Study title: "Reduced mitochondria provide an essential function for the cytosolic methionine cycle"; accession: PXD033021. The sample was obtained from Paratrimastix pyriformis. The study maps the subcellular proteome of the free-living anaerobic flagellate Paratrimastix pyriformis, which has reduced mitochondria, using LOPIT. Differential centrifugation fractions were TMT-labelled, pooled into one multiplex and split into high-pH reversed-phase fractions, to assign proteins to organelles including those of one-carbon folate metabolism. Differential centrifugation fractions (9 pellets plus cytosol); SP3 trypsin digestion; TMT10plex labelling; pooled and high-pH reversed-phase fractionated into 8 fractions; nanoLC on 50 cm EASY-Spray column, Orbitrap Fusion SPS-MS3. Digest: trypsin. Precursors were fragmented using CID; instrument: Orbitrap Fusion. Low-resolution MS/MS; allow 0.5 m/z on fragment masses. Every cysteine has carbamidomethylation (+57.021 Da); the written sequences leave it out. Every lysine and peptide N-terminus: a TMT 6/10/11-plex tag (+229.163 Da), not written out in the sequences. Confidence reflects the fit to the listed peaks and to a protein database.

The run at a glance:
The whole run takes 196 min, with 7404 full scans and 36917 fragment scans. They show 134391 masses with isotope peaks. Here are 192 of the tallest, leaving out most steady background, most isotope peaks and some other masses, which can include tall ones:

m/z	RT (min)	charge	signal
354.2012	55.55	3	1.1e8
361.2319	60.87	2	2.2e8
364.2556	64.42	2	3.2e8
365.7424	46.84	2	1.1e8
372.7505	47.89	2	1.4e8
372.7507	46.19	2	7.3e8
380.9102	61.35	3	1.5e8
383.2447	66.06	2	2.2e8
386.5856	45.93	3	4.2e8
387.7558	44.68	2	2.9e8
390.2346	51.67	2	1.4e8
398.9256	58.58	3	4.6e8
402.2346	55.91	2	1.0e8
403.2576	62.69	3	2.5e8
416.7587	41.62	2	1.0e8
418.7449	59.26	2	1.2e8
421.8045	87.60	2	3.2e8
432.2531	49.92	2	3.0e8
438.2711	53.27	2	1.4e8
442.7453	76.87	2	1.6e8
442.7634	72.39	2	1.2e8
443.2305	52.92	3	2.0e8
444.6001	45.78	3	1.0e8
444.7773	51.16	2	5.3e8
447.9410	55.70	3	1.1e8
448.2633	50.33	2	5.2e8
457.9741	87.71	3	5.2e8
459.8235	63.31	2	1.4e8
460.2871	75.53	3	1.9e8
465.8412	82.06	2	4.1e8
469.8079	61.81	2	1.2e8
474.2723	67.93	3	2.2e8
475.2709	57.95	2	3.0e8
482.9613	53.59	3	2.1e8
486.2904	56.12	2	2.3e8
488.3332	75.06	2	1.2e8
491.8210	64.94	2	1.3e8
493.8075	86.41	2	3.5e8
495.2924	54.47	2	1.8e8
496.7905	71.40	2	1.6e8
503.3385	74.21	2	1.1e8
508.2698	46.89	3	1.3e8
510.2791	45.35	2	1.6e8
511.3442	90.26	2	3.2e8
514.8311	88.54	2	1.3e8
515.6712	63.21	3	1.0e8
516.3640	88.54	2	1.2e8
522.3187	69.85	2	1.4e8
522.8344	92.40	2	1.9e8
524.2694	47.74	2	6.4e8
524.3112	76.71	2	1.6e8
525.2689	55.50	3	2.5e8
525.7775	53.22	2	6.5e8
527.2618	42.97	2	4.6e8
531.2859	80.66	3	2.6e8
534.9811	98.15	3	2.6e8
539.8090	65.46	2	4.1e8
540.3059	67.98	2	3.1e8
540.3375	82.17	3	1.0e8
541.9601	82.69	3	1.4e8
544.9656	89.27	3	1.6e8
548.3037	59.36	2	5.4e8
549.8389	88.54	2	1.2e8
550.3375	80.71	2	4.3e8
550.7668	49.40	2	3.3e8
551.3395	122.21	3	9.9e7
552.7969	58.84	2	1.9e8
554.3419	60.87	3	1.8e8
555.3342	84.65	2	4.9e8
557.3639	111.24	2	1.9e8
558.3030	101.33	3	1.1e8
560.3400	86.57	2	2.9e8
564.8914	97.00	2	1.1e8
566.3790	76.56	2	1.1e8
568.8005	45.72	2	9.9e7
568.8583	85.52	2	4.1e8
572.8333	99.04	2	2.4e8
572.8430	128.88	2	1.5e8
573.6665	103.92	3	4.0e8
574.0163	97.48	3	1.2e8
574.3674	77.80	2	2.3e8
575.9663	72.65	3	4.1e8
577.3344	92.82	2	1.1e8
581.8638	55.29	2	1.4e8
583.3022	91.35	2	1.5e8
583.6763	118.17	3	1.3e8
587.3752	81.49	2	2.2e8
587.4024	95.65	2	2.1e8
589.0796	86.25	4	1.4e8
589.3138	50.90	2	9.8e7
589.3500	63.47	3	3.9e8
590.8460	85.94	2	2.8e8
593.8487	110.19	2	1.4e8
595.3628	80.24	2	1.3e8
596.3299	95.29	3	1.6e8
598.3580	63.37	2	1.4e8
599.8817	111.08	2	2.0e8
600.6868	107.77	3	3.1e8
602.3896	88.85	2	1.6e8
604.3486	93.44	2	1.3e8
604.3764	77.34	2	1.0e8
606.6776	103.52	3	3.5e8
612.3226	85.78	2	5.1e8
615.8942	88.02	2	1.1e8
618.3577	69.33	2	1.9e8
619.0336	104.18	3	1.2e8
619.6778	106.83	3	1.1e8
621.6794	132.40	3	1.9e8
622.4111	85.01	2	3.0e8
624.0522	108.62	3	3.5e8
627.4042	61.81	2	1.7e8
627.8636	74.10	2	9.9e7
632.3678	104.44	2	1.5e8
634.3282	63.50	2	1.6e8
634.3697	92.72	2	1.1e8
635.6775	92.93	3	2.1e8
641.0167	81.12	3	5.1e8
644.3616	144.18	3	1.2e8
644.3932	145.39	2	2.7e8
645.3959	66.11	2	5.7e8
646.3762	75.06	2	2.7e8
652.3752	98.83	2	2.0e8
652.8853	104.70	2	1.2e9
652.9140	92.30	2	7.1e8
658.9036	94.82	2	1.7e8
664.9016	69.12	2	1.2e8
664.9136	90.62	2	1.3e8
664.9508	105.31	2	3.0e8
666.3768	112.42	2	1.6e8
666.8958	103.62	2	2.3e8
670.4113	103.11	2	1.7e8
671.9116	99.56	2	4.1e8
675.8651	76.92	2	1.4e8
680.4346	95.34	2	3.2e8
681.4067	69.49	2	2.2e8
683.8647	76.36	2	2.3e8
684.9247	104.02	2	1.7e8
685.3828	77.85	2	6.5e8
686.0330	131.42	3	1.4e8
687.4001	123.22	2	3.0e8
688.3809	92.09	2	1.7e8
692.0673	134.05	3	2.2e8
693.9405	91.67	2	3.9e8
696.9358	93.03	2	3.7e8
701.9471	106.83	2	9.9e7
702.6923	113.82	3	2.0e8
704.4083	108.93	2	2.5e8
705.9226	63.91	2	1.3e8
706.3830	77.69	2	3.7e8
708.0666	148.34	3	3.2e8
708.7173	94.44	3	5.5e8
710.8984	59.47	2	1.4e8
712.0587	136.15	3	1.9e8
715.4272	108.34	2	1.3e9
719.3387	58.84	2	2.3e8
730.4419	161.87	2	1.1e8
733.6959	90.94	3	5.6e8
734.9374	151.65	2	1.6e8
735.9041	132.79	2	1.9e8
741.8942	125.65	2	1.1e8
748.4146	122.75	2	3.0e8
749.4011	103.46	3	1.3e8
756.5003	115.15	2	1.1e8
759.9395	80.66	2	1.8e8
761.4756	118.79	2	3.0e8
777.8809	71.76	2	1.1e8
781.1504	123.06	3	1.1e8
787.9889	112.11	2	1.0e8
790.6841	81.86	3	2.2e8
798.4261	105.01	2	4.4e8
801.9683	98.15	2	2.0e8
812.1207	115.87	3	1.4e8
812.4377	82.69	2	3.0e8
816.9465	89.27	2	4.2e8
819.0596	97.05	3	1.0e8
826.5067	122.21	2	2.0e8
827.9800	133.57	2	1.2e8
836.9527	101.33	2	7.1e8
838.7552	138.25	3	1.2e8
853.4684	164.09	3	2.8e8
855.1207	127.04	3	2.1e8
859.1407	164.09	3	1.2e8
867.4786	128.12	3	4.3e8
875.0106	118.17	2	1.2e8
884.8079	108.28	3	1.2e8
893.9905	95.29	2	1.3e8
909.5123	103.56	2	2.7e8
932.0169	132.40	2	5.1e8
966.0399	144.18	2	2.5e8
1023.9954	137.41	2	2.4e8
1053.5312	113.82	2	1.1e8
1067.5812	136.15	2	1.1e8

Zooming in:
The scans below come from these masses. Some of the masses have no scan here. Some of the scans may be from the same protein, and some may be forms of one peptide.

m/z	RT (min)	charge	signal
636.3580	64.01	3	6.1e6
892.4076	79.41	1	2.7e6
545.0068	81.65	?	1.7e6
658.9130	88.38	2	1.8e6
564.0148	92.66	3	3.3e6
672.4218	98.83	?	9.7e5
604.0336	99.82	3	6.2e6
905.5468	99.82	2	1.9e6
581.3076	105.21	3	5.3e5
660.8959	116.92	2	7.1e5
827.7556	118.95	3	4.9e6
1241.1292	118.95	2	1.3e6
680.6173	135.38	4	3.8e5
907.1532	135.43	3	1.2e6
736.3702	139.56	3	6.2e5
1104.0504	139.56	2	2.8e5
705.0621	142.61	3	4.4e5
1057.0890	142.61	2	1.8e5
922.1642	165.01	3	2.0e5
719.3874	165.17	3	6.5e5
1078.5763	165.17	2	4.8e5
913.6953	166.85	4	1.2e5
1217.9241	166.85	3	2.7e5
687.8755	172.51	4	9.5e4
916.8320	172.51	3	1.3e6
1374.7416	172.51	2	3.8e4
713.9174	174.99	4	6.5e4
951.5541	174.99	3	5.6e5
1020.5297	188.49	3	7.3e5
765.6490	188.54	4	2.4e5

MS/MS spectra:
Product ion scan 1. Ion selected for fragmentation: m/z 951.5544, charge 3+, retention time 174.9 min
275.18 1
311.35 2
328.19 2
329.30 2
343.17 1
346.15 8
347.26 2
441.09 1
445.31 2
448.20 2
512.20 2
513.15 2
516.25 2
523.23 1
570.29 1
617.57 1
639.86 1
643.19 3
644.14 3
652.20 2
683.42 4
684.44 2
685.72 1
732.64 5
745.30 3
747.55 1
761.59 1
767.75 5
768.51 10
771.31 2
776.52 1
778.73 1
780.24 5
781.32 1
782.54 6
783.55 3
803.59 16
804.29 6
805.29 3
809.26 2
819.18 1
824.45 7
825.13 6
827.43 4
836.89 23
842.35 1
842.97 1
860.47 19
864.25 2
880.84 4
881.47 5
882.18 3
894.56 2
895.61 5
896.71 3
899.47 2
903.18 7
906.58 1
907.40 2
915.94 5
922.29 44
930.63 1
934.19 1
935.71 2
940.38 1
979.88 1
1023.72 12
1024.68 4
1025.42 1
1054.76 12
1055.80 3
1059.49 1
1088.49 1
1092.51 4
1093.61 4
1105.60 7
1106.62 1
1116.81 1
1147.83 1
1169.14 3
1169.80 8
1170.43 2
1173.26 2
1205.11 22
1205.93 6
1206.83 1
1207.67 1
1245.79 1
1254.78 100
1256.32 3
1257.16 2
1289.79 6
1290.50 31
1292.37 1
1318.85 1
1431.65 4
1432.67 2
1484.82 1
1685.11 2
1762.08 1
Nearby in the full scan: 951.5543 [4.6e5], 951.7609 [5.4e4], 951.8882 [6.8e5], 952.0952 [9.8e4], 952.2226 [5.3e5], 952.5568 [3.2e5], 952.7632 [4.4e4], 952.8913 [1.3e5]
Shortlist:
1. LVGAIVIQPDDLALIHPLTQAVAQGA: 0.99
Protein: Flavo-diiron protein FprA1 (PAPYR_9608, A0ABQ8UF57)
Fragment matches:
  328.19 y4-H2O
  346.15 y4
  683.42 b5
  684.44 b5+i
  745.30 y8
  782.54 b6
  783.55 b6+i
  824.45 b14(2+)
  895.61 b7
  896.71 b7+i
  1023.72 b8
  1024.68 b8+i
  1054.76 b18(2+)
  1092.51 y11
  1093.61 y11+i
  1205.11 b21(2+)
  1289.79 b23(2+)

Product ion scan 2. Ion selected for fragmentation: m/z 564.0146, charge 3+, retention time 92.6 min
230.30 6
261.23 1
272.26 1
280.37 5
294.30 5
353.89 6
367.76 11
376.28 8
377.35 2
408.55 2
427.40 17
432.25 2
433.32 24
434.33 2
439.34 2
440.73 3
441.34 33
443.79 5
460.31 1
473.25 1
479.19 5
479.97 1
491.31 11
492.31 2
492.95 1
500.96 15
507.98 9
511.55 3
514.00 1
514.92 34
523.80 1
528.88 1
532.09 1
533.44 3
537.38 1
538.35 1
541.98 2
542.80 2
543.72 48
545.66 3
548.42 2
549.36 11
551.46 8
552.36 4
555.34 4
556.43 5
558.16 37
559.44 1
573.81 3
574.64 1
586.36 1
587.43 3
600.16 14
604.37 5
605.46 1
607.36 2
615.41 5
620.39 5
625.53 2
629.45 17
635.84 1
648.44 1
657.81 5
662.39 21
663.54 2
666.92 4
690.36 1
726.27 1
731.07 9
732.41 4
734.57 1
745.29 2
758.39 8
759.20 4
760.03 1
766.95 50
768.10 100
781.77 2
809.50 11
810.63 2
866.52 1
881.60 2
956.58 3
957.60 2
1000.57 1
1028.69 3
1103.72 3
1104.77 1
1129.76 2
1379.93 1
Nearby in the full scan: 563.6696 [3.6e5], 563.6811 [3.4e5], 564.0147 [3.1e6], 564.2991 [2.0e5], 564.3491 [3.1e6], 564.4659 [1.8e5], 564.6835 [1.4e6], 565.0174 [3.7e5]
Shortlist:
1. KFFFTQGK: 0.99
Protein: Flavo-diiron protein FprA1 (PAPYR_9608, A0ABQ8UF57)
Fragment matches:
  294.30 b1(2+)
  367.76 b2(2+)
  376.28 y1
  377.35 y1+i
  433.32 y2
  434.33 y2+i
  441.34 b3(2+)
  514.92 b4(2+)
  556.43 b5-H2O(2+)
  558.16 precursor-H2O(3+)
  587.43 b1
  620.39 b6-H2O(2+)
  629.45 b6(2+)
  657.81 b7(2+)
  662.39 y4
  663.54 y4+i
  809.50 y5
  810.63 y5+i
  881.60 b3
  956.58 y6
  957.60 y6+i
  1028.69 b4
  1103.72 y7
  1104.77 y7+i

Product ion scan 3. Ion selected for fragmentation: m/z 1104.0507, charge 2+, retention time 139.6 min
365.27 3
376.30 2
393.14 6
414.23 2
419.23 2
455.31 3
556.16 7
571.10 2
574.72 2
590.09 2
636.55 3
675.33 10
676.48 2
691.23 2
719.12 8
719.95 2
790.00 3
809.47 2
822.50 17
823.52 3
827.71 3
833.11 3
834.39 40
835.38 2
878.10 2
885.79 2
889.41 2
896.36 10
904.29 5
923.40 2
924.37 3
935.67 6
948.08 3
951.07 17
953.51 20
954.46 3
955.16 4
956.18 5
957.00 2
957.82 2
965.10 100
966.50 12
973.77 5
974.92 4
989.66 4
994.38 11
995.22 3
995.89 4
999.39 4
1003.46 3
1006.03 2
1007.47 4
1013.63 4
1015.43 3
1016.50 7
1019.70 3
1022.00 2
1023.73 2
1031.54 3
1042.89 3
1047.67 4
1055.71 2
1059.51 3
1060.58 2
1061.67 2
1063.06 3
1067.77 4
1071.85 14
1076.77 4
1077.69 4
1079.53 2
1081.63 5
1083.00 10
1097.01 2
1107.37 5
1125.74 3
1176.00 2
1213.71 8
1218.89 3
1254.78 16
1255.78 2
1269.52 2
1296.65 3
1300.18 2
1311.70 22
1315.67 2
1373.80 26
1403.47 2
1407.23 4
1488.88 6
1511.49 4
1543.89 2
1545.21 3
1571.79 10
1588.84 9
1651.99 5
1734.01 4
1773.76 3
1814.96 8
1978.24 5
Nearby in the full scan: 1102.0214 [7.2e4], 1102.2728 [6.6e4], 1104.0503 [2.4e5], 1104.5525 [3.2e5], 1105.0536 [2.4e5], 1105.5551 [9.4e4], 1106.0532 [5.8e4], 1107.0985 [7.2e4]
Shortlist:
1. YYYDCIFGPYKPY: 0.99
Protein: Flavo-diiron protein FprA1 (PAPYR_9608, A0ABQ8UF57)
Fragment matches:
  365.27 a1
  393.14 b1
  636.55 y3
  719.12 b3
  719.95 b3+i
  834.39 b4
  835.38 b4+i
  896.36 y5
  953.51 y6
  954.46 y6+i
  965.10 b11(2+)
  966.50 a5
  994.38 b5
  995.22 b5+i
  1079.53 a6
  1213.71 y8
  1254.78 b7
  1255.78 b7+i
  1311.70 b8
  1373.80 y9
  1488.88 y10
  1571.79 b10
  1814.96 y12

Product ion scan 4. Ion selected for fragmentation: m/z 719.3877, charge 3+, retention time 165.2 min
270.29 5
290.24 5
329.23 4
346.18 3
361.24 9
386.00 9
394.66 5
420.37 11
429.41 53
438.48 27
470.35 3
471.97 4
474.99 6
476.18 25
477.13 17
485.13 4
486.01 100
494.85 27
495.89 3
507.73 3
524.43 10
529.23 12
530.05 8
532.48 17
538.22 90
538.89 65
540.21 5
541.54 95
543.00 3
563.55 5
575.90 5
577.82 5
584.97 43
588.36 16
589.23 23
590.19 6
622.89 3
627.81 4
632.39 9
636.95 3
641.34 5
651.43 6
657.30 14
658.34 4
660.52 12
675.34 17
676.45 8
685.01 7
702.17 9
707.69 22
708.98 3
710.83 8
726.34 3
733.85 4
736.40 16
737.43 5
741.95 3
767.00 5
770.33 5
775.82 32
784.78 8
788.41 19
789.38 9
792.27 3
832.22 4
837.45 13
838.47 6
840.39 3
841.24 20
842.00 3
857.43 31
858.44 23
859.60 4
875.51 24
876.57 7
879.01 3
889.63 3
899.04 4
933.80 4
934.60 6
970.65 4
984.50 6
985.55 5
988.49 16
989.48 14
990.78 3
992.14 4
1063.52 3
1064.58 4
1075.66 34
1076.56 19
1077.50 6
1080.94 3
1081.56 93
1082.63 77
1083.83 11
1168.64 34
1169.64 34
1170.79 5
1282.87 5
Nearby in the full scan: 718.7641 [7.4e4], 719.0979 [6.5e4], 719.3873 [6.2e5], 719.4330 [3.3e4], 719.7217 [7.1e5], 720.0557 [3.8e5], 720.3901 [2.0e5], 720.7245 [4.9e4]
Shortlist:
1. SSALSLSLSPFTFLDADR: 0.99
Protein: BOS complex subunit NCLN (PAPYR_1996, A0ABQ8UQJ0)
Fragment matches:
  290.24 y2
  361.24 y3
  438.48 b7(2+)
  476.18 y4
  529.23 b9-H2O(2+)
  532.48 y9-H2O(2+)
  538.22 b9(2+)
  541.54 y9(2+)
  584.97 y10(2+)
  588.36 b4
  589.23 y5
  590.19 y5+i
  632.39 y11-H2O(2+)
  641.34 y11(2+)
  657.30 b5-H2O
  658.34 b5-H2O+i
  660.52 b11(2+)
  675.34 b5
  676.45 b5+i
  685.01 y12(2+)
  702.17 b12-H2O(2+)
  710.83 b12(2+)
  736.40 y6
  737.43 y6+i
  784.78 y14(2+) or b13(2+)
  788.41 b6
  789.38 b6+i
  837.45 y7
  838.47 y7+i
  841.24 b14(2+) or y15(2+)
  857.43 b7-H2O
  875.51 b7
  876.57 b7+i
  970.65 b8-H2O
  984.50 y8
  985.55 y8+i
  988.49 b8
  1063.52 y9-H2O
  1075.66 b9
  1076.56 b9+i
  1081.56 y9
  1082.63 y9+i
  1168.64 y10

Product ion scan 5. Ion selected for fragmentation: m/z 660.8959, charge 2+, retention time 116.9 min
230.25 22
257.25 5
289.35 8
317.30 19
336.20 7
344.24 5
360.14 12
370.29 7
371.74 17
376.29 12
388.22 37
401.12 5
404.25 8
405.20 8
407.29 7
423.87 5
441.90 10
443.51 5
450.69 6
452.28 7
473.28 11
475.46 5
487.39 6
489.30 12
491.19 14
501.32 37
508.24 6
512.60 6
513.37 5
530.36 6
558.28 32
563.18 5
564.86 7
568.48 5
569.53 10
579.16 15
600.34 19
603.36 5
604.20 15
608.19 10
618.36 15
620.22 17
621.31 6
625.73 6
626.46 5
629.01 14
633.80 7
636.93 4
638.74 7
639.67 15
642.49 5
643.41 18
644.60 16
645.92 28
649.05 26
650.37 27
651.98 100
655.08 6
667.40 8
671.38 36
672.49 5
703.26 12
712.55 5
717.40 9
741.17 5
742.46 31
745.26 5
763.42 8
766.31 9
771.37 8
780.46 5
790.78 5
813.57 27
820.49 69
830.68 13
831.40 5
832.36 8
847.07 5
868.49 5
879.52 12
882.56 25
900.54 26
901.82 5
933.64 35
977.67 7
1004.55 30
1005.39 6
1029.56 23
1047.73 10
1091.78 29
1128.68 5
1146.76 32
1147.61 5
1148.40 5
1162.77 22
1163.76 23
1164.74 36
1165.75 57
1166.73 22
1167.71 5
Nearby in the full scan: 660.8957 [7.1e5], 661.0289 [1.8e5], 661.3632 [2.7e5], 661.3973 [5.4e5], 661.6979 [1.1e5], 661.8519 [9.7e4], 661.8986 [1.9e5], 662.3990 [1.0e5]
Shortlist:
1. SALGLAASFVR: 0.99
Protein: Flavo-diiron protein FprA1 (PAPYR_9608, A0ABQ8UF57)
Fragment matches:
  257.25 y2-NH3
  289.35 a1
  317.30 b1
  370.29 b2-H2O
  388.22 b2
  404.25 y3-NH3
  473.28 a3
  501.32 b3
  508.24 y4
  530.36 a4
  558.28 b4
  643.41 a5
  650.37 y6
  651.98 precursor-H2O(2+)
  671.38 b5
  672.49 b5+i
  742.46 b6
  763.42 y7
  813.57 b7
  820.49 y8
  882.56 b8-H2O
  900.54 b8
  933.64 y9
  1004.55 y10
  1005.39 y10+i
  1029.56 b9-H2O
  1047.73 b9
  1128.68 b10-H2O
  1146.76 b10
  1147.61 b10+i

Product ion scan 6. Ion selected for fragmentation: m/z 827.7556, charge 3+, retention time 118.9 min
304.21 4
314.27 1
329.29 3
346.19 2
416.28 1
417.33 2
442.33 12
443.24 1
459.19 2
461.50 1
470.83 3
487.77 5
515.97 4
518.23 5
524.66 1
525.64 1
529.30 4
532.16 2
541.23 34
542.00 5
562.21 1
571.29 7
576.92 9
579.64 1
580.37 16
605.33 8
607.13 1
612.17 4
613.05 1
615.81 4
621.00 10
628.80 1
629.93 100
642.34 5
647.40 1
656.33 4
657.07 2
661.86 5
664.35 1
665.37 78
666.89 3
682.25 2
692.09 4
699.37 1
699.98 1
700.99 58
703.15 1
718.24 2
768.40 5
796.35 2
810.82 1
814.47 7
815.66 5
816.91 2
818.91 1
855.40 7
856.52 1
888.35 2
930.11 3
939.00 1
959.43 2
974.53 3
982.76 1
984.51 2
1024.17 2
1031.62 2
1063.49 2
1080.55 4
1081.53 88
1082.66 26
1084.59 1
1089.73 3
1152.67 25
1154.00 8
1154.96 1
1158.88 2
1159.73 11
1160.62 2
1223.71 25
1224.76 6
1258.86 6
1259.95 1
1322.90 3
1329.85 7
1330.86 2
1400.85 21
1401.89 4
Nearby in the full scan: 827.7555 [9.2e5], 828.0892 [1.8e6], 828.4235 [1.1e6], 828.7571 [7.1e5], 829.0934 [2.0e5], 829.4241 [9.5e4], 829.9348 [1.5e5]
Shortlist:
1. VLSLGDCGQVAAPESYSTLER: 0.99
Protein: Flavo-diiron protein FprA1 (PAPYR_9608, A0ABQ8UF57)
Fragment matches:
  304.21 y2
  329.29 b1
  442.33 b2
  443.24 b2+i
  518.23 y4
  529.30 b3
  541.23 y9(2+)
  576.92 y10(2+)
  580.37 b9(2+)
  605.33 y5
  621.00 b10-H2O(2+)
  629.93 b10(2+)
  642.34 b4
  656.33 b11-H2O(2+)
  661.86 y12(2+)
  665.37 b11(2+)
  700.99 b12(2+)
  768.40 y6
  814.47 b6
  815.66 b6+i
  855.40 y7
  856.52 y7+i
  930.11 b16-H2O(2+)
  974.53 b7
  1024.17 b18-H2O(2+)
  1063.49 y9-H2O
  1080.55 b19-H2O(2+)
  1081.53 y9
  1082.66 y9+i
  1089.73 b19(2+)
  1152.67 y10
  1154.00 b20(2+)
  1159.73 b9
  1160.62 b9+i
  1223.71 y11
  1224.76 y11+i
  1258.86 b10
  1259.95 b10+i
  1329.85 b11
  1330.86 b11+i
  1400.85 b12
  1401.89 b12+i

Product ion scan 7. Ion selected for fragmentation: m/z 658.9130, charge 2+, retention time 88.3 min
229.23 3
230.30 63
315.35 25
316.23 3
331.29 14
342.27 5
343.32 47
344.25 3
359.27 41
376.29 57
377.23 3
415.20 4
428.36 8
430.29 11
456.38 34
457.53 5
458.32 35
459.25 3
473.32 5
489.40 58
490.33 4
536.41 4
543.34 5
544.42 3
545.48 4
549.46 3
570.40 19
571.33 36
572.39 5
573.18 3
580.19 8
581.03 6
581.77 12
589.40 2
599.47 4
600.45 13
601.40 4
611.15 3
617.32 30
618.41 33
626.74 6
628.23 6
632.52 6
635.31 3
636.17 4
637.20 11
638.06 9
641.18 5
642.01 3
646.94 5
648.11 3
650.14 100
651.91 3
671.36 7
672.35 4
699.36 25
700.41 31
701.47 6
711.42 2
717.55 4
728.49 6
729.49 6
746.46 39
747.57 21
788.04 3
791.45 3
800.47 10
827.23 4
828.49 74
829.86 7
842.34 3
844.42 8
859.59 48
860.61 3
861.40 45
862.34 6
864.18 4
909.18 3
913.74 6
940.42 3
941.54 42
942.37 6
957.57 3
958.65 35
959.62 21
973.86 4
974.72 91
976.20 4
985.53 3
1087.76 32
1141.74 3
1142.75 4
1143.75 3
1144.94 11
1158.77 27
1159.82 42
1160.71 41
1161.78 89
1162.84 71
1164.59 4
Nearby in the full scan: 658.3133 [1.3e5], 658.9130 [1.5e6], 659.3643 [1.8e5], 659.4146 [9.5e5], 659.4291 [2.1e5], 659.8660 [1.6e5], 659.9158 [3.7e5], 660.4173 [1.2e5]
Shortlist:
1. DLLEQIK: 0.60
2. LDLEQIK: 0.15
The peaks leave doubt about the order of one residue pair.
Protein: DNA-directed RNA polymerase III subunit RPC6 (PAPYR_2943, A0ABQ8UQY9), if the peptide is right
Fragment matches (best match):
  376.29 y1
  377.23 y1+i
  430.29 a2
  458.32 b2
  459.25 b2+i
  489.40 y2
  490.33 y2+i
  543.34 a3
  571.33 b3
  572.39 b3+i
  599.47 y3-H2O
  600.45 y3-NH3
  601.40 y3-NH3+i
  617.32 y3
  650.14 precursor-H2O(2+)
  700.41 b4
  701.47 b4+i
  728.49 y4-H2O
  729.49 y4-NH3
  746.46 y4
  747.57 y4+i
  800.47 a5
  828.49 b5
  859.59 y5
  860.61 y5+i
  941.54 b6
  942.37 b6+i

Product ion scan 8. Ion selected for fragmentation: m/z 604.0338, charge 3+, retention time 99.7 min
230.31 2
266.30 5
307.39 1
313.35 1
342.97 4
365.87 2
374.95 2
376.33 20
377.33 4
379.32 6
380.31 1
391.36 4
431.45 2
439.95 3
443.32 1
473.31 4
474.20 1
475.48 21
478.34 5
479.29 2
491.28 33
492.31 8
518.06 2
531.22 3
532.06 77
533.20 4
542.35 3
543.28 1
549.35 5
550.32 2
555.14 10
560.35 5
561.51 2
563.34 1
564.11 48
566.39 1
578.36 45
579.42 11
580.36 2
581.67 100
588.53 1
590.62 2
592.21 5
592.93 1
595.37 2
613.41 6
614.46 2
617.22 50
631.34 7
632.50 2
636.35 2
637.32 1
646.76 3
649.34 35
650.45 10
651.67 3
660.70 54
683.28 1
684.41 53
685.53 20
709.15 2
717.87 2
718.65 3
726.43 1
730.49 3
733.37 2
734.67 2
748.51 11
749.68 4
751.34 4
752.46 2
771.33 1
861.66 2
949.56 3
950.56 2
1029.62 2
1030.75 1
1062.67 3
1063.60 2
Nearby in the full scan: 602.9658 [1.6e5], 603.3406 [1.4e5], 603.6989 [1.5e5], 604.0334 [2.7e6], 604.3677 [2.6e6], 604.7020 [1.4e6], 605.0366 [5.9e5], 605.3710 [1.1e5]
Shortlist:
1. AAAVAAPPALVASDK: 0.99
Protein: Flavo-diiron protein FprA1 (PAPYR_9608, A0ABQ8UF57)
Fragment matches:
  376.33 y1
  377.33 y1+i
  391.36 b7(2+)
  439.95 b8(2+)
  473.31 y2-H2O
  474.20 y2-H2O+i
  475.48 b9(2+)
  491.28 y2
  492.31 y2+i
  532.06 b10(2+)
  542.35 b4
  543.28 b4+i
  555.14 y9-H2O(2+)
  560.35 y3-H2O
  561.51 y3-H2O+i
  564.11 y9(2+)
  578.36 y3
  579.42 y3+i
  581.67 b11(2+)
  613.41 b5
  614.46 b5+i
  617.22 b12(2+)
  631.34 y4-H2O
  632.50 y4-H2O+i
  649.34 y4
  650.45 y4+i
  660.70 b13(2+)
  684.41 b6 or y12(2+)
  730.49 y5-H2O
  748.51 y5
  749.68 y5+i
  949.56 b9
  950.56 b9+i
  1062.67 b10
  1063.60 b10+i

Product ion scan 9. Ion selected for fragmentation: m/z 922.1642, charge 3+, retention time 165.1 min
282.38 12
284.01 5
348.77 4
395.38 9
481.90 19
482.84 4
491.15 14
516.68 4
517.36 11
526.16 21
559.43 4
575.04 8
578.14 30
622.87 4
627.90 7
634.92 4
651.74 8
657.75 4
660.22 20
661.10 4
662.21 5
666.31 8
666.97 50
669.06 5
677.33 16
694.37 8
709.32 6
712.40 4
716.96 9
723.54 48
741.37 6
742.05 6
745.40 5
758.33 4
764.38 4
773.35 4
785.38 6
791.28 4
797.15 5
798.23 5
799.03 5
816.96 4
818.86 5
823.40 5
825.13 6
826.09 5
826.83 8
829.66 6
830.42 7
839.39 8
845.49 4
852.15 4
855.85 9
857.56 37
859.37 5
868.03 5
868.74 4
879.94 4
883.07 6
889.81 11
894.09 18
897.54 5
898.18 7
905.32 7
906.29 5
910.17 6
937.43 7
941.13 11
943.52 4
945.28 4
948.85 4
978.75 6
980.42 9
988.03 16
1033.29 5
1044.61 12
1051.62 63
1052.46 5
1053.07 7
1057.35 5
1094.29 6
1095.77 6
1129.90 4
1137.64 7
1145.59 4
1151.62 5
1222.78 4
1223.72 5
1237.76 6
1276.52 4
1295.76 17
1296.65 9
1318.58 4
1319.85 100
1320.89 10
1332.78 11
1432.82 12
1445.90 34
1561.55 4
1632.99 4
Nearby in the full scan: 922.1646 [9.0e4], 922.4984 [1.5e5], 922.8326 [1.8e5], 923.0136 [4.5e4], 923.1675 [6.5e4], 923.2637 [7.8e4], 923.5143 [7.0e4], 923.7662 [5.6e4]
Shortlist:
1. FM[Oxidation]VAGQTAPLAIPADVFLVSCGVR: 0.99
Protein: Flavo-diiron protein FprA1 (PAPYR_9608, A0ABQ8UF57)
Fragment matches:
  491.15 y4
  575.04 b9(2+)
  578.14 y5
  660.22 y12(2+) or y6-NH3
  666.97 b11(2+)
  677.33 y6
  694.37 b4
  716.96 y13(2+)
  723.54 b12(2+)
  857.56 y16(2+)
  937.43 y8
  943.52 y18(2+)
  980.42 b7
  988.03 b17(2+)
  1044.61 b18(2+)
  1051.62 b8
  1052.46 b8+i
  1094.29 b19(2+)
  1151.62 y10
  1222.78 y11
  1295.76 b23(2+)
  1319.85 y12
  1320.89 y12+i
  1332.78 b11
  1432.82 y13
  1445.90 b12

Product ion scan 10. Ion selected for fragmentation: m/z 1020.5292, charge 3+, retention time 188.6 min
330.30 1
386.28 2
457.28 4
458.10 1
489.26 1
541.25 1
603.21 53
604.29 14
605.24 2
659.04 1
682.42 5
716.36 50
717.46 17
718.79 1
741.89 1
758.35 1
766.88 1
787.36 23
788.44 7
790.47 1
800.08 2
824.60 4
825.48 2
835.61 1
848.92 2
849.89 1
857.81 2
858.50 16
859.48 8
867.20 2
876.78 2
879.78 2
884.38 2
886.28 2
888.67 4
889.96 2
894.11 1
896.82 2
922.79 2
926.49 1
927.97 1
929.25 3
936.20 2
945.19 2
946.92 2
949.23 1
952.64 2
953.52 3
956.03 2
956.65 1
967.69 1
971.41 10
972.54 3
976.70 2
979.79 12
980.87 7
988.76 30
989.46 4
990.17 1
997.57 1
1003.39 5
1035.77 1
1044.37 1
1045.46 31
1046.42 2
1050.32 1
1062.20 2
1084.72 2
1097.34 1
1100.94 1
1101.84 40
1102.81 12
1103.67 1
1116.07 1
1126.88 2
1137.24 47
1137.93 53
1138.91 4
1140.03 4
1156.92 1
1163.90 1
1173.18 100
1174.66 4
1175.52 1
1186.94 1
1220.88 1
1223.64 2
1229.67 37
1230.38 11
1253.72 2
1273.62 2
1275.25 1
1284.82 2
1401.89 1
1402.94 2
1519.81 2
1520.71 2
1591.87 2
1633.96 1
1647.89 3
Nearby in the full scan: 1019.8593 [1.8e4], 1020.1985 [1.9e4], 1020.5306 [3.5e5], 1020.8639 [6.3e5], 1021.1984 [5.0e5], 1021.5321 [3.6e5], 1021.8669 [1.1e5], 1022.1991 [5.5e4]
Shortlist:
1. GVAPQPTVFFQNMEEALLAALPEDSR: 0.99
Protein: BOS complex subunit NCLN (PAPYR_1996, A0ABQ8UQJ0)
Fragment matches:
  386.28 b2
  457.28 b3
  458.10 b3+i
  603.21 y5
  604.29 y5+i
  682.42 b5
  716.36 y6
  717.46 y6+i
  787.36 y7
  788.44 y7+i
  858.50 y8
  859.48 y8+i
  888.67 b14(2+)
  971.41 y9
  972.54 y9+i
  979.79 b16-H2O(2+) or b8
  988.76 b16(2+)
  1045.46 b17(2+)
  1101.84 b18(2+)
  1137.24 b19(2+)
  1273.62 b10

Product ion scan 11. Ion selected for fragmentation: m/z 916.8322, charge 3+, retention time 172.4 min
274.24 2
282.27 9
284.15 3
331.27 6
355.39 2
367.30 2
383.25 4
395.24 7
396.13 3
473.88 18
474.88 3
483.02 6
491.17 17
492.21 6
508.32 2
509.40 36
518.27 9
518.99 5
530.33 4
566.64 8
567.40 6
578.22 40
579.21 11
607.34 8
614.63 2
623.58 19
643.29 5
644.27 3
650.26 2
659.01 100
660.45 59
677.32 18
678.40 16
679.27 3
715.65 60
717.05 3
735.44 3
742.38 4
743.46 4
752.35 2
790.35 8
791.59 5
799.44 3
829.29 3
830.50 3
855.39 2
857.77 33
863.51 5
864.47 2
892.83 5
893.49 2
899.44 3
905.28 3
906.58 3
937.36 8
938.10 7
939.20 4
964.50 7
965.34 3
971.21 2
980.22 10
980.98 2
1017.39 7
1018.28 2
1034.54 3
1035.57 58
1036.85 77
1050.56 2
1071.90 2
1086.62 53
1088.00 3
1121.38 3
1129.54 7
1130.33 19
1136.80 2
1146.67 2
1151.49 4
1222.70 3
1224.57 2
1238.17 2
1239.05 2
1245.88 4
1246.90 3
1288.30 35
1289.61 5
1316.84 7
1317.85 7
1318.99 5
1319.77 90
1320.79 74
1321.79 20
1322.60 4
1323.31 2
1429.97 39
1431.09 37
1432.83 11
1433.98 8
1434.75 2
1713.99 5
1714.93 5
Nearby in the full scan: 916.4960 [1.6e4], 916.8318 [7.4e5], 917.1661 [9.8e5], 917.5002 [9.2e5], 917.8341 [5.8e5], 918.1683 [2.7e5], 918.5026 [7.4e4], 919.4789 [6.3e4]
Compared with scan 9, the neutral mass is about 16.00 Da lighter. Recurring here: that scan's y6, y8, y10, y11, y12, y13, y13(2+) and y16(2+). Moved by the same mass, divided by the ion's charge: scan 9's b7 to 964.50, b8 to 1035.57, b11 to 1316.84, b11(2+) to 659.01, b12 to 1429.97.
Shortlist:
1. FMVAGQTAPLAIPADVFLVSCGVR: 0.99
Protein: Flavo-diiron protein FprA1 (PAPYR_9608, A0ABQ8UF57)
Fragment matches:
  274.24 y2
  331.27 y3
  491.17 y4
  492.21 y4+i
  508.32 b2
  518.27 b8(2+)
  578.22 y5
  579.21 y5+i
  607.34 b3
  623.58 b10(2+)
  659.01 b11(2+)
  660.45 y12(2+)
  677.32 y6
  715.65 b12(2+)
  717.05 y13(2+)
  735.44 b5
  752.35 y14(2+)
  790.35 y7
  799.44 b14(2+)
  857.77 y16(2+)
  863.51 b6
  864.47 b6+i
  906.58 b16(2+)
  937.36 y8
  964.50 b7
  965.34 b7+i
  980.22 b17(2+)
  1035.57 b8
  1151.49 y10
  1222.70 y11
  1238.17 b22(2+)
  1245.88 b10
  1246.90 b10+i
  1316.84 b11
  1319.77 y12
  1320.79 y12+i
  1429.97 b12
  1431.09 b12+i
  1432.83 y13
  1433.98 y13+i
  1713.99 y16
  1714.93 y16+i

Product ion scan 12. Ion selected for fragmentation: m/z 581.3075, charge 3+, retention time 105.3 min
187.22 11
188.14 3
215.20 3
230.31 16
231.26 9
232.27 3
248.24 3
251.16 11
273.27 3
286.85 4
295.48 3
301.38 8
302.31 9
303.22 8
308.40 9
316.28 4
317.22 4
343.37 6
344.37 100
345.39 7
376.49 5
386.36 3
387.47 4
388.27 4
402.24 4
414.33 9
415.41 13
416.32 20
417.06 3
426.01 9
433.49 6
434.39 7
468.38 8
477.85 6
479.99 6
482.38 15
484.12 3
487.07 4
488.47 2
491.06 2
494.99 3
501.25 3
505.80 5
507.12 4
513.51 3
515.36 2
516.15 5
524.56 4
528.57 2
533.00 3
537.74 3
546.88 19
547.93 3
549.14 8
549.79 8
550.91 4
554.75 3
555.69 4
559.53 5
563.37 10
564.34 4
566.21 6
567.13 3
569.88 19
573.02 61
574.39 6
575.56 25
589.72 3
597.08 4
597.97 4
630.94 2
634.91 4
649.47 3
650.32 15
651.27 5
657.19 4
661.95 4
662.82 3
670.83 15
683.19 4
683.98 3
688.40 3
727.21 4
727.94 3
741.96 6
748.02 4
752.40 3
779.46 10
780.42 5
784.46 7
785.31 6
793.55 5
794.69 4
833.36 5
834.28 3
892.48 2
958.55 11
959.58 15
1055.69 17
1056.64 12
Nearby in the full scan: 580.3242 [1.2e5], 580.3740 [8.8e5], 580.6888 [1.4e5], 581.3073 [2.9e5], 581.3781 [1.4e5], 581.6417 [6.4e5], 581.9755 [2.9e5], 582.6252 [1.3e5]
Shortlist:
1. RDADYIETFLNR: 0.99
Protein: RNA helicase (PAPYR_5201, A0ABQ8UI66)
Fragment matches:
  251.16 b2(2+)
  344.37 b4(2+)
  386.36 b1
  402.24 y3
  426.01 b5(2+)
  482.38 b6(2+)
  546.88 b7(2+)
  575.56 precursor-H2O(3+)
  650.32 y5
  651.27 y5+i
  670.83 b9(2+)
  779.46 y6
  780.42 y6+i
  892.48 y7
  1055.69 y8
  1056.64 y8+i

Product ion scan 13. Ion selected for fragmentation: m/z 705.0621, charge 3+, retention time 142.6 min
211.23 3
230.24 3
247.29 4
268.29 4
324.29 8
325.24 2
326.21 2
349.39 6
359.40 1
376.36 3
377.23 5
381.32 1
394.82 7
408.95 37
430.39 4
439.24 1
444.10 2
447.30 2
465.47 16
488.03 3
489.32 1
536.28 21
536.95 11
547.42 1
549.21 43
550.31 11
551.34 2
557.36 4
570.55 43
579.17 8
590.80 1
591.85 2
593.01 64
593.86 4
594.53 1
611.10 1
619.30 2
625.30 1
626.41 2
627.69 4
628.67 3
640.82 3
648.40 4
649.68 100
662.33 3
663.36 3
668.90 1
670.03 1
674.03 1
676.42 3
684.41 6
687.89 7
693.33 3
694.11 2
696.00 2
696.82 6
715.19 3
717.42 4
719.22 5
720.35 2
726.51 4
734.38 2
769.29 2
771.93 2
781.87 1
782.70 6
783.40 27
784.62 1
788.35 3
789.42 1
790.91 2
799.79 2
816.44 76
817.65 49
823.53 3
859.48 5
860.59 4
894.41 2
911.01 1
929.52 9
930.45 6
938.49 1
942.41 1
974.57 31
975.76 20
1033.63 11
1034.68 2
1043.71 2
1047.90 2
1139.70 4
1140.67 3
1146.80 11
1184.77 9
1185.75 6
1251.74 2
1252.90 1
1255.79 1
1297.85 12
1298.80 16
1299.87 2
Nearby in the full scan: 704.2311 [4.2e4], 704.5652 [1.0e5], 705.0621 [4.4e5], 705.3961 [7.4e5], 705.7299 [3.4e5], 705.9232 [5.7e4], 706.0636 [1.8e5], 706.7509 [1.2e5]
Shortlist:
1. ITLCAADPILPGLPYNR: 0.99
Protein: Flavo-diiron protein FprA1 (PAPYR_9608, A0ABQ8UF57)
Fragment matches:
  408.95 y7(2+)
  465.47 y8(2+)
  536.28 b8(2+)
  549.21 y4
  550.31 y4+i
  557.36 b3
  570.55 y10(2+)
  593.01 b9(2+)
  649.68 b10(2+)
  662.33 y5
  717.42 b4
  726.51 b12(2+)
  783.40 b13(2+)
  788.35 b5
  789.42 b5+i
  816.44 y7
  859.48 b6
  929.52 y8
  930.45 y8+i
  974.57 b7
  975.76 b7+i
  1139.70 y10
  1140.67 y10+i
  1184.77 b9
  1185.75 b9+i
  1297.85 b10

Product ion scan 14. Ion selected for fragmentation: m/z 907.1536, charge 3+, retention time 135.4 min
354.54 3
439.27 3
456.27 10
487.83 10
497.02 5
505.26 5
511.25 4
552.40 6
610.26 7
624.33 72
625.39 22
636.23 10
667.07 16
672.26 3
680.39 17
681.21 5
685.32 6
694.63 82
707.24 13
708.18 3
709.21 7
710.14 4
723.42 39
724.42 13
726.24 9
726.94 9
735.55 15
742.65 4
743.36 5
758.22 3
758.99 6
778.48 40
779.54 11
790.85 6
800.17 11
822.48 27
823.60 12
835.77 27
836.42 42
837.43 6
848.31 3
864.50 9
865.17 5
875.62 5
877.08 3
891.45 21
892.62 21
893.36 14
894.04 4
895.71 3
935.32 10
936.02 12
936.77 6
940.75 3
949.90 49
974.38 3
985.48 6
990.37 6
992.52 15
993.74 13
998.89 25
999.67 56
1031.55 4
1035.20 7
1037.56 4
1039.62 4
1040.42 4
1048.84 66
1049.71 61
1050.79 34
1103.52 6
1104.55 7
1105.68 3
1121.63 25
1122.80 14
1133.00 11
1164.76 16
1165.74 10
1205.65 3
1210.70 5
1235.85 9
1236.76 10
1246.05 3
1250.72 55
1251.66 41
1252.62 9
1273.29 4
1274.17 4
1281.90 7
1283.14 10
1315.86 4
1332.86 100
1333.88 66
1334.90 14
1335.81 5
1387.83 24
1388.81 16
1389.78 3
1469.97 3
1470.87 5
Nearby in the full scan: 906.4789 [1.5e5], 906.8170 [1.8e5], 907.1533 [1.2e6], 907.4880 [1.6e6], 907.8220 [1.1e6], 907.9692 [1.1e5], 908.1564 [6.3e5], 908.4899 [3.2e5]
Shortlist:
1. AGFMAALTEEHPADGGLVVPAPALR: 0.99
Protein: N-acetyl-D-glucosamine kinase (PAPYR_3371, A0ABQ8UPH5)
Fragment matches:
  439.27 y4-NH3
  456.27 y4
  505.26 b3
  624.33 y6
  625.39 y6+i
  636.23 b4
  667.07 y14(2+)
  694.63 b11(2+)
  707.24 b5
  708.18 b5+i
  723.42 y7
  724.42 y7+i
  735.55 y15(2+)
  778.48 b6 or b13(2+)
  800.17 y16(2+)
  822.48 y8
  823.60 y8+i
  835.77 b14(2+)
  864.50 b15(2+) or y17(2+)
  891.45 b7
  893.36 b16(2+)
  949.90 b17(2+)
  992.52 b8 or y10
  998.89 b18(2+) or y20-NH3(2+)
  1048.84 b19(2+)
  1121.63 b9
  1122.80 b9+i
  1133.00 b21(2+)
  1164.76 y12
  1165.74 y12+i
  1235.85 y13
  1250.72 b10
  1251.66 b10+i
  1273.29 b24(2+)
  1332.86 y14
  1333.88 y14+i
  1387.83 b11
  1388.81 b11+i
  1469.97 y15

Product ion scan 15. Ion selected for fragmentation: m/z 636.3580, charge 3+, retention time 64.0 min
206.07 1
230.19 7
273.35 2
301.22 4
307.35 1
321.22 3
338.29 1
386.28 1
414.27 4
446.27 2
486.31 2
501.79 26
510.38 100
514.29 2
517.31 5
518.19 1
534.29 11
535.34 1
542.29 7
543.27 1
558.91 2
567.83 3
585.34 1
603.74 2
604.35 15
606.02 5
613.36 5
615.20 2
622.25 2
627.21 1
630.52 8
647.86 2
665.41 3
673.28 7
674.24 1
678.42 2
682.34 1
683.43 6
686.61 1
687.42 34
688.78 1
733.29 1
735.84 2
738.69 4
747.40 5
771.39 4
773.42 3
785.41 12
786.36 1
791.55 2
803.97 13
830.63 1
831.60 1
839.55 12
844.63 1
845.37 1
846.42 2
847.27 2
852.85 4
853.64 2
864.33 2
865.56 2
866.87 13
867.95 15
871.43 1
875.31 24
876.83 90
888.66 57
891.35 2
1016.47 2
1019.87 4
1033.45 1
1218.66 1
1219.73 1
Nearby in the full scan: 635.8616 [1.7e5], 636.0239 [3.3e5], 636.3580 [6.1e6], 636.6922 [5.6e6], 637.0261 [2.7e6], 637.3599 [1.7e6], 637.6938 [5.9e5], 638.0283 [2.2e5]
Shortlist:
1. ALQACDQKPVYR: 0.99
Protein: Uncharacterized protein (PAPYR_10865, A0ABQ8UAN3)
Fragment matches:
  301.22 b1
  321.22 y2-NH3
  414.27 b2
  446.27 y5(2+)
  501.79 y6-NH3(2+) or y6-H2O(2+)
  510.38 y6(2+)
  517.31 y4-NH3
  518.19 y4-NH3+i
  534.29 y4
  535.34 y4+i
  542.29 b3
  543.27 b3+i
  567.83 y7(2+)
  613.36 b4
  630.52 precursor-H2O(3+)
  678.42 b8-H2O(2+)
  683.43 y9(2+)
  687.42 b8(2+)
  747.40 y10(2+)
  773.42 b5
  785.41 b10(2+)
  803.97 y11(2+)
  866.87 b11(2+)
  1016.47 b7

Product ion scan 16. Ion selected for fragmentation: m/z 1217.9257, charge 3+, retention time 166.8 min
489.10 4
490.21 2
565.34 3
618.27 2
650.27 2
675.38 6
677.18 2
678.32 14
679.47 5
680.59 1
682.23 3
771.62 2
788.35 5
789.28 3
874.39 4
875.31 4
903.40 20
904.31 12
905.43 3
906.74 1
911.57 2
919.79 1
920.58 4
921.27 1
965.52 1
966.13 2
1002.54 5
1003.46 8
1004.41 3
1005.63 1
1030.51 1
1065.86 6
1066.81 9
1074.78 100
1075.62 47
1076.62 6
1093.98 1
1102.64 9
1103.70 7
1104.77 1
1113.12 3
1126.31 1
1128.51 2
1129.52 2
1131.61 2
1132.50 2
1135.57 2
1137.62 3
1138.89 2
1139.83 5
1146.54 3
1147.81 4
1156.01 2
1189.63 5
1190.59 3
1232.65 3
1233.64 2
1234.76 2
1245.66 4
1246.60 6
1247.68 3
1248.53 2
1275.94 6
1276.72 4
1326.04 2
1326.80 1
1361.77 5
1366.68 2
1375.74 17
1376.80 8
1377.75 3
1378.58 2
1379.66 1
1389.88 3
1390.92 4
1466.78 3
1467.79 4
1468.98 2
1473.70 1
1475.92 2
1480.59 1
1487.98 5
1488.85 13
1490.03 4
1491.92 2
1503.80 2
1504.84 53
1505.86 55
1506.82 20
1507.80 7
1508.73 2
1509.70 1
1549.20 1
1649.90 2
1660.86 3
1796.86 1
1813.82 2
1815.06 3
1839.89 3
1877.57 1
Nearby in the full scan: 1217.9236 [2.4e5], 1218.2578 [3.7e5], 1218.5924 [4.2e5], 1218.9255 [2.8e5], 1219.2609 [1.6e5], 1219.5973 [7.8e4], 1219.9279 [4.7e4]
Shortlist:
1. YDGIPVEVSGEEPPDPFQSFTEVDLGESLNR: 0.99
Protein: RNA helicase (PAPYR_5201, A0ABQ8UI66)
Fragment matches:
  565.34 b3
  675.38 y6
  678.32 b4
  679.47 b4+i
  788.35 y7
  789.28 y7+i
  874.39 b6
  903.40 y8
  904.31 y8+i
  1002.54 y9
  1003.46 b7
  1004.41 b7+i
  1074.78 y19(2+)
  1102.64 b8
  1103.70 b8+i
  1189.63 b9
  1190.59 b9+i
  1232.65 y11
  1233.64 y11+i
  1246.60 b10
  1247.68 b10+i
  1361.77 y12-H2O
  1375.74 b11
  1376.80 b11+i
  1389.88 y25(2+)
  1466.78 y13
  1504.84 b12
  1505.86 b12+i

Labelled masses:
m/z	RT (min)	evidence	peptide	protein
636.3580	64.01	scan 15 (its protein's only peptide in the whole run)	ALQACDQKPVYR	Uncharacterized protein (A0ABQ8UAN3) (rests on one peptide)
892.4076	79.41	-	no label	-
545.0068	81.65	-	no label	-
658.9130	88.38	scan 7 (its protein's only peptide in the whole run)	DLLEQIK (uncertain)	DNA-directed RNA polymerase III subunit RPC6 (A0ABQ8UQY9), if the peptide is right (rests on one peptide)
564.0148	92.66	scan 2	KFFFTQGK	Flavo-diiron protein FprA1 (A0ABQ8UF57)
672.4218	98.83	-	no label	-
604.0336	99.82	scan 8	AAAVAAPPALVASDK	Flavo-diiron protein FprA1 (A0ABQ8UF57)
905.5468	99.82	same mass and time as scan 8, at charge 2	AAAVAAPPALVASDK	Flavo-diiron protein FprA1 (A0ABQ8UF57)
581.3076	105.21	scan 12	RDADYIETFLNR	RNA helicase (A0ABQ8UI66)
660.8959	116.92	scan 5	SALGLAASFVR	Flavo-diiron protein FprA1 (A0ABQ8UF57)
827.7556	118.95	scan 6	VLSLGDCGQVAAPESYSTLER	Flavo-diiron protein FprA1 (A0ABQ8UF57)
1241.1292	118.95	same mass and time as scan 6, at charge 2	VLSLGDCGQVAAPESYSTLER	Flavo-diiron protein FprA1 (A0ABQ8UF57)
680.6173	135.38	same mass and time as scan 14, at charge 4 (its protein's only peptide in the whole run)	AGFMAALTEEHPADGGLVVPAPALR	N-acetyl-D-glucosamine kinase (A0ABQ8UPH5) (rests on one peptide)
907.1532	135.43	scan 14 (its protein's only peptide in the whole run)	AGFMAALTEEHPADGGLVVPAPALR	N-acetyl-D-glucosamine kinase (A0ABQ8UPH5) (rests on one peptide)
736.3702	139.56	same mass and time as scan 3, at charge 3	YYYDCIFGPYKPY	Flavo-diiron protein FprA1 (A0ABQ8UF57)
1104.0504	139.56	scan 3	YYYDCIFGPYKPY	Flavo-diiron protein FprA1 (A0ABQ8UF57)
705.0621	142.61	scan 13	ITLCAADPILPGLPYNR	Flavo-diiron protein FprA1 (A0ABQ8UF57)
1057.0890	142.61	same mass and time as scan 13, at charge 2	ITLCAADPILPGLPYNR	Flavo-diiron protein FprA1 (A0ABQ8UF57)
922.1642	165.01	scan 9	FM[Oxidation]VAGQTAPLAIPADVFLVSCGVR	Flavo-diiron protein FprA1 (A0ABQ8UF57)
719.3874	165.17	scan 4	SSALSLSLSPFTFLDADR	BOS complex subunit NCLN (A0ABQ8UQJ0)
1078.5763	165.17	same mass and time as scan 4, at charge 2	SSALSLSLSPFTFLDADR	BOS complex subunit NCLN (A0ABQ8UQJ0)
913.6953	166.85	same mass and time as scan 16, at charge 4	YDGIPVEVSGEEPPDPFQSFTEVDLGESLNR	RNA helicase (A0ABQ8UI66)
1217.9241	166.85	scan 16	YDGIPVEVSGEEPPDPFQSFTEVDLGESLNR	RNA helicase (A0ABQ8UI66)
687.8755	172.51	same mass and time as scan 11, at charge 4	FMVAGQTAPLAIPADVFLVSCGVR	Flavo-diiron protein FprA1 (A0ABQ8UF57)
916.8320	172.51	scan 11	FMVAGQTAPLAIPADVFLVSCGVR	Flavo-diiron protein FprA1 (A0ABQ8UF57)
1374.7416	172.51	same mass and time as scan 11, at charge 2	FMVAGQTAPLAIPADVFLVSCGVR	Flavo-diiron protein FprA1 (A0ABQ8UF57)
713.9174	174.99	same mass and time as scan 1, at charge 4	LVGAIVIQPDDLALIHPLTQAVAQGA	Flavo-diiron protein FprA1 (A0ABQ8UF57)
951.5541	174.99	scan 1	LVGAIVIQPDDLALIHPLTQAVAQGA	Flavo-diiron protein FprA1 (A0ABQ8UF57)
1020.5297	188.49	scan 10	GVAPQPTVFFQNMEEALLAALPEDSR	BOS complex subunit NCLN (A0ABQ8UQJ0)
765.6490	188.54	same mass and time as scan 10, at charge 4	GVAPQPTVFFQNMEEALLAALPEDSR	BOS complex subunit NCLN (A0ABQ8UQJ0)

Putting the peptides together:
- Scans 1, 2, 3, 5, 6, 8, 9, 11 and 13: 8 peptides of Flavo-diiron protein FprA1 (PAPYR_9608, A0ABQ8UF57). These scans cover residues 203-215, 853-867, 952-968, 1155-1178, 1238-1248, 1262-1282 and 1292-1325 of its 1335 residues.
- Scans 4 and 10: 2 peptides of BOS complex subunit NCLN (PAPYR_1996, A0ABQ8UQJ0). These scans cover residues 42-59 and 315-340 of its 528 residues.
- Scans 12 and 16: 2 peptides of RNA helicase (PAPYR_5201, A0ABQ8UI66). These scans cover residues 150-180 and 438-449 of its 690 residues.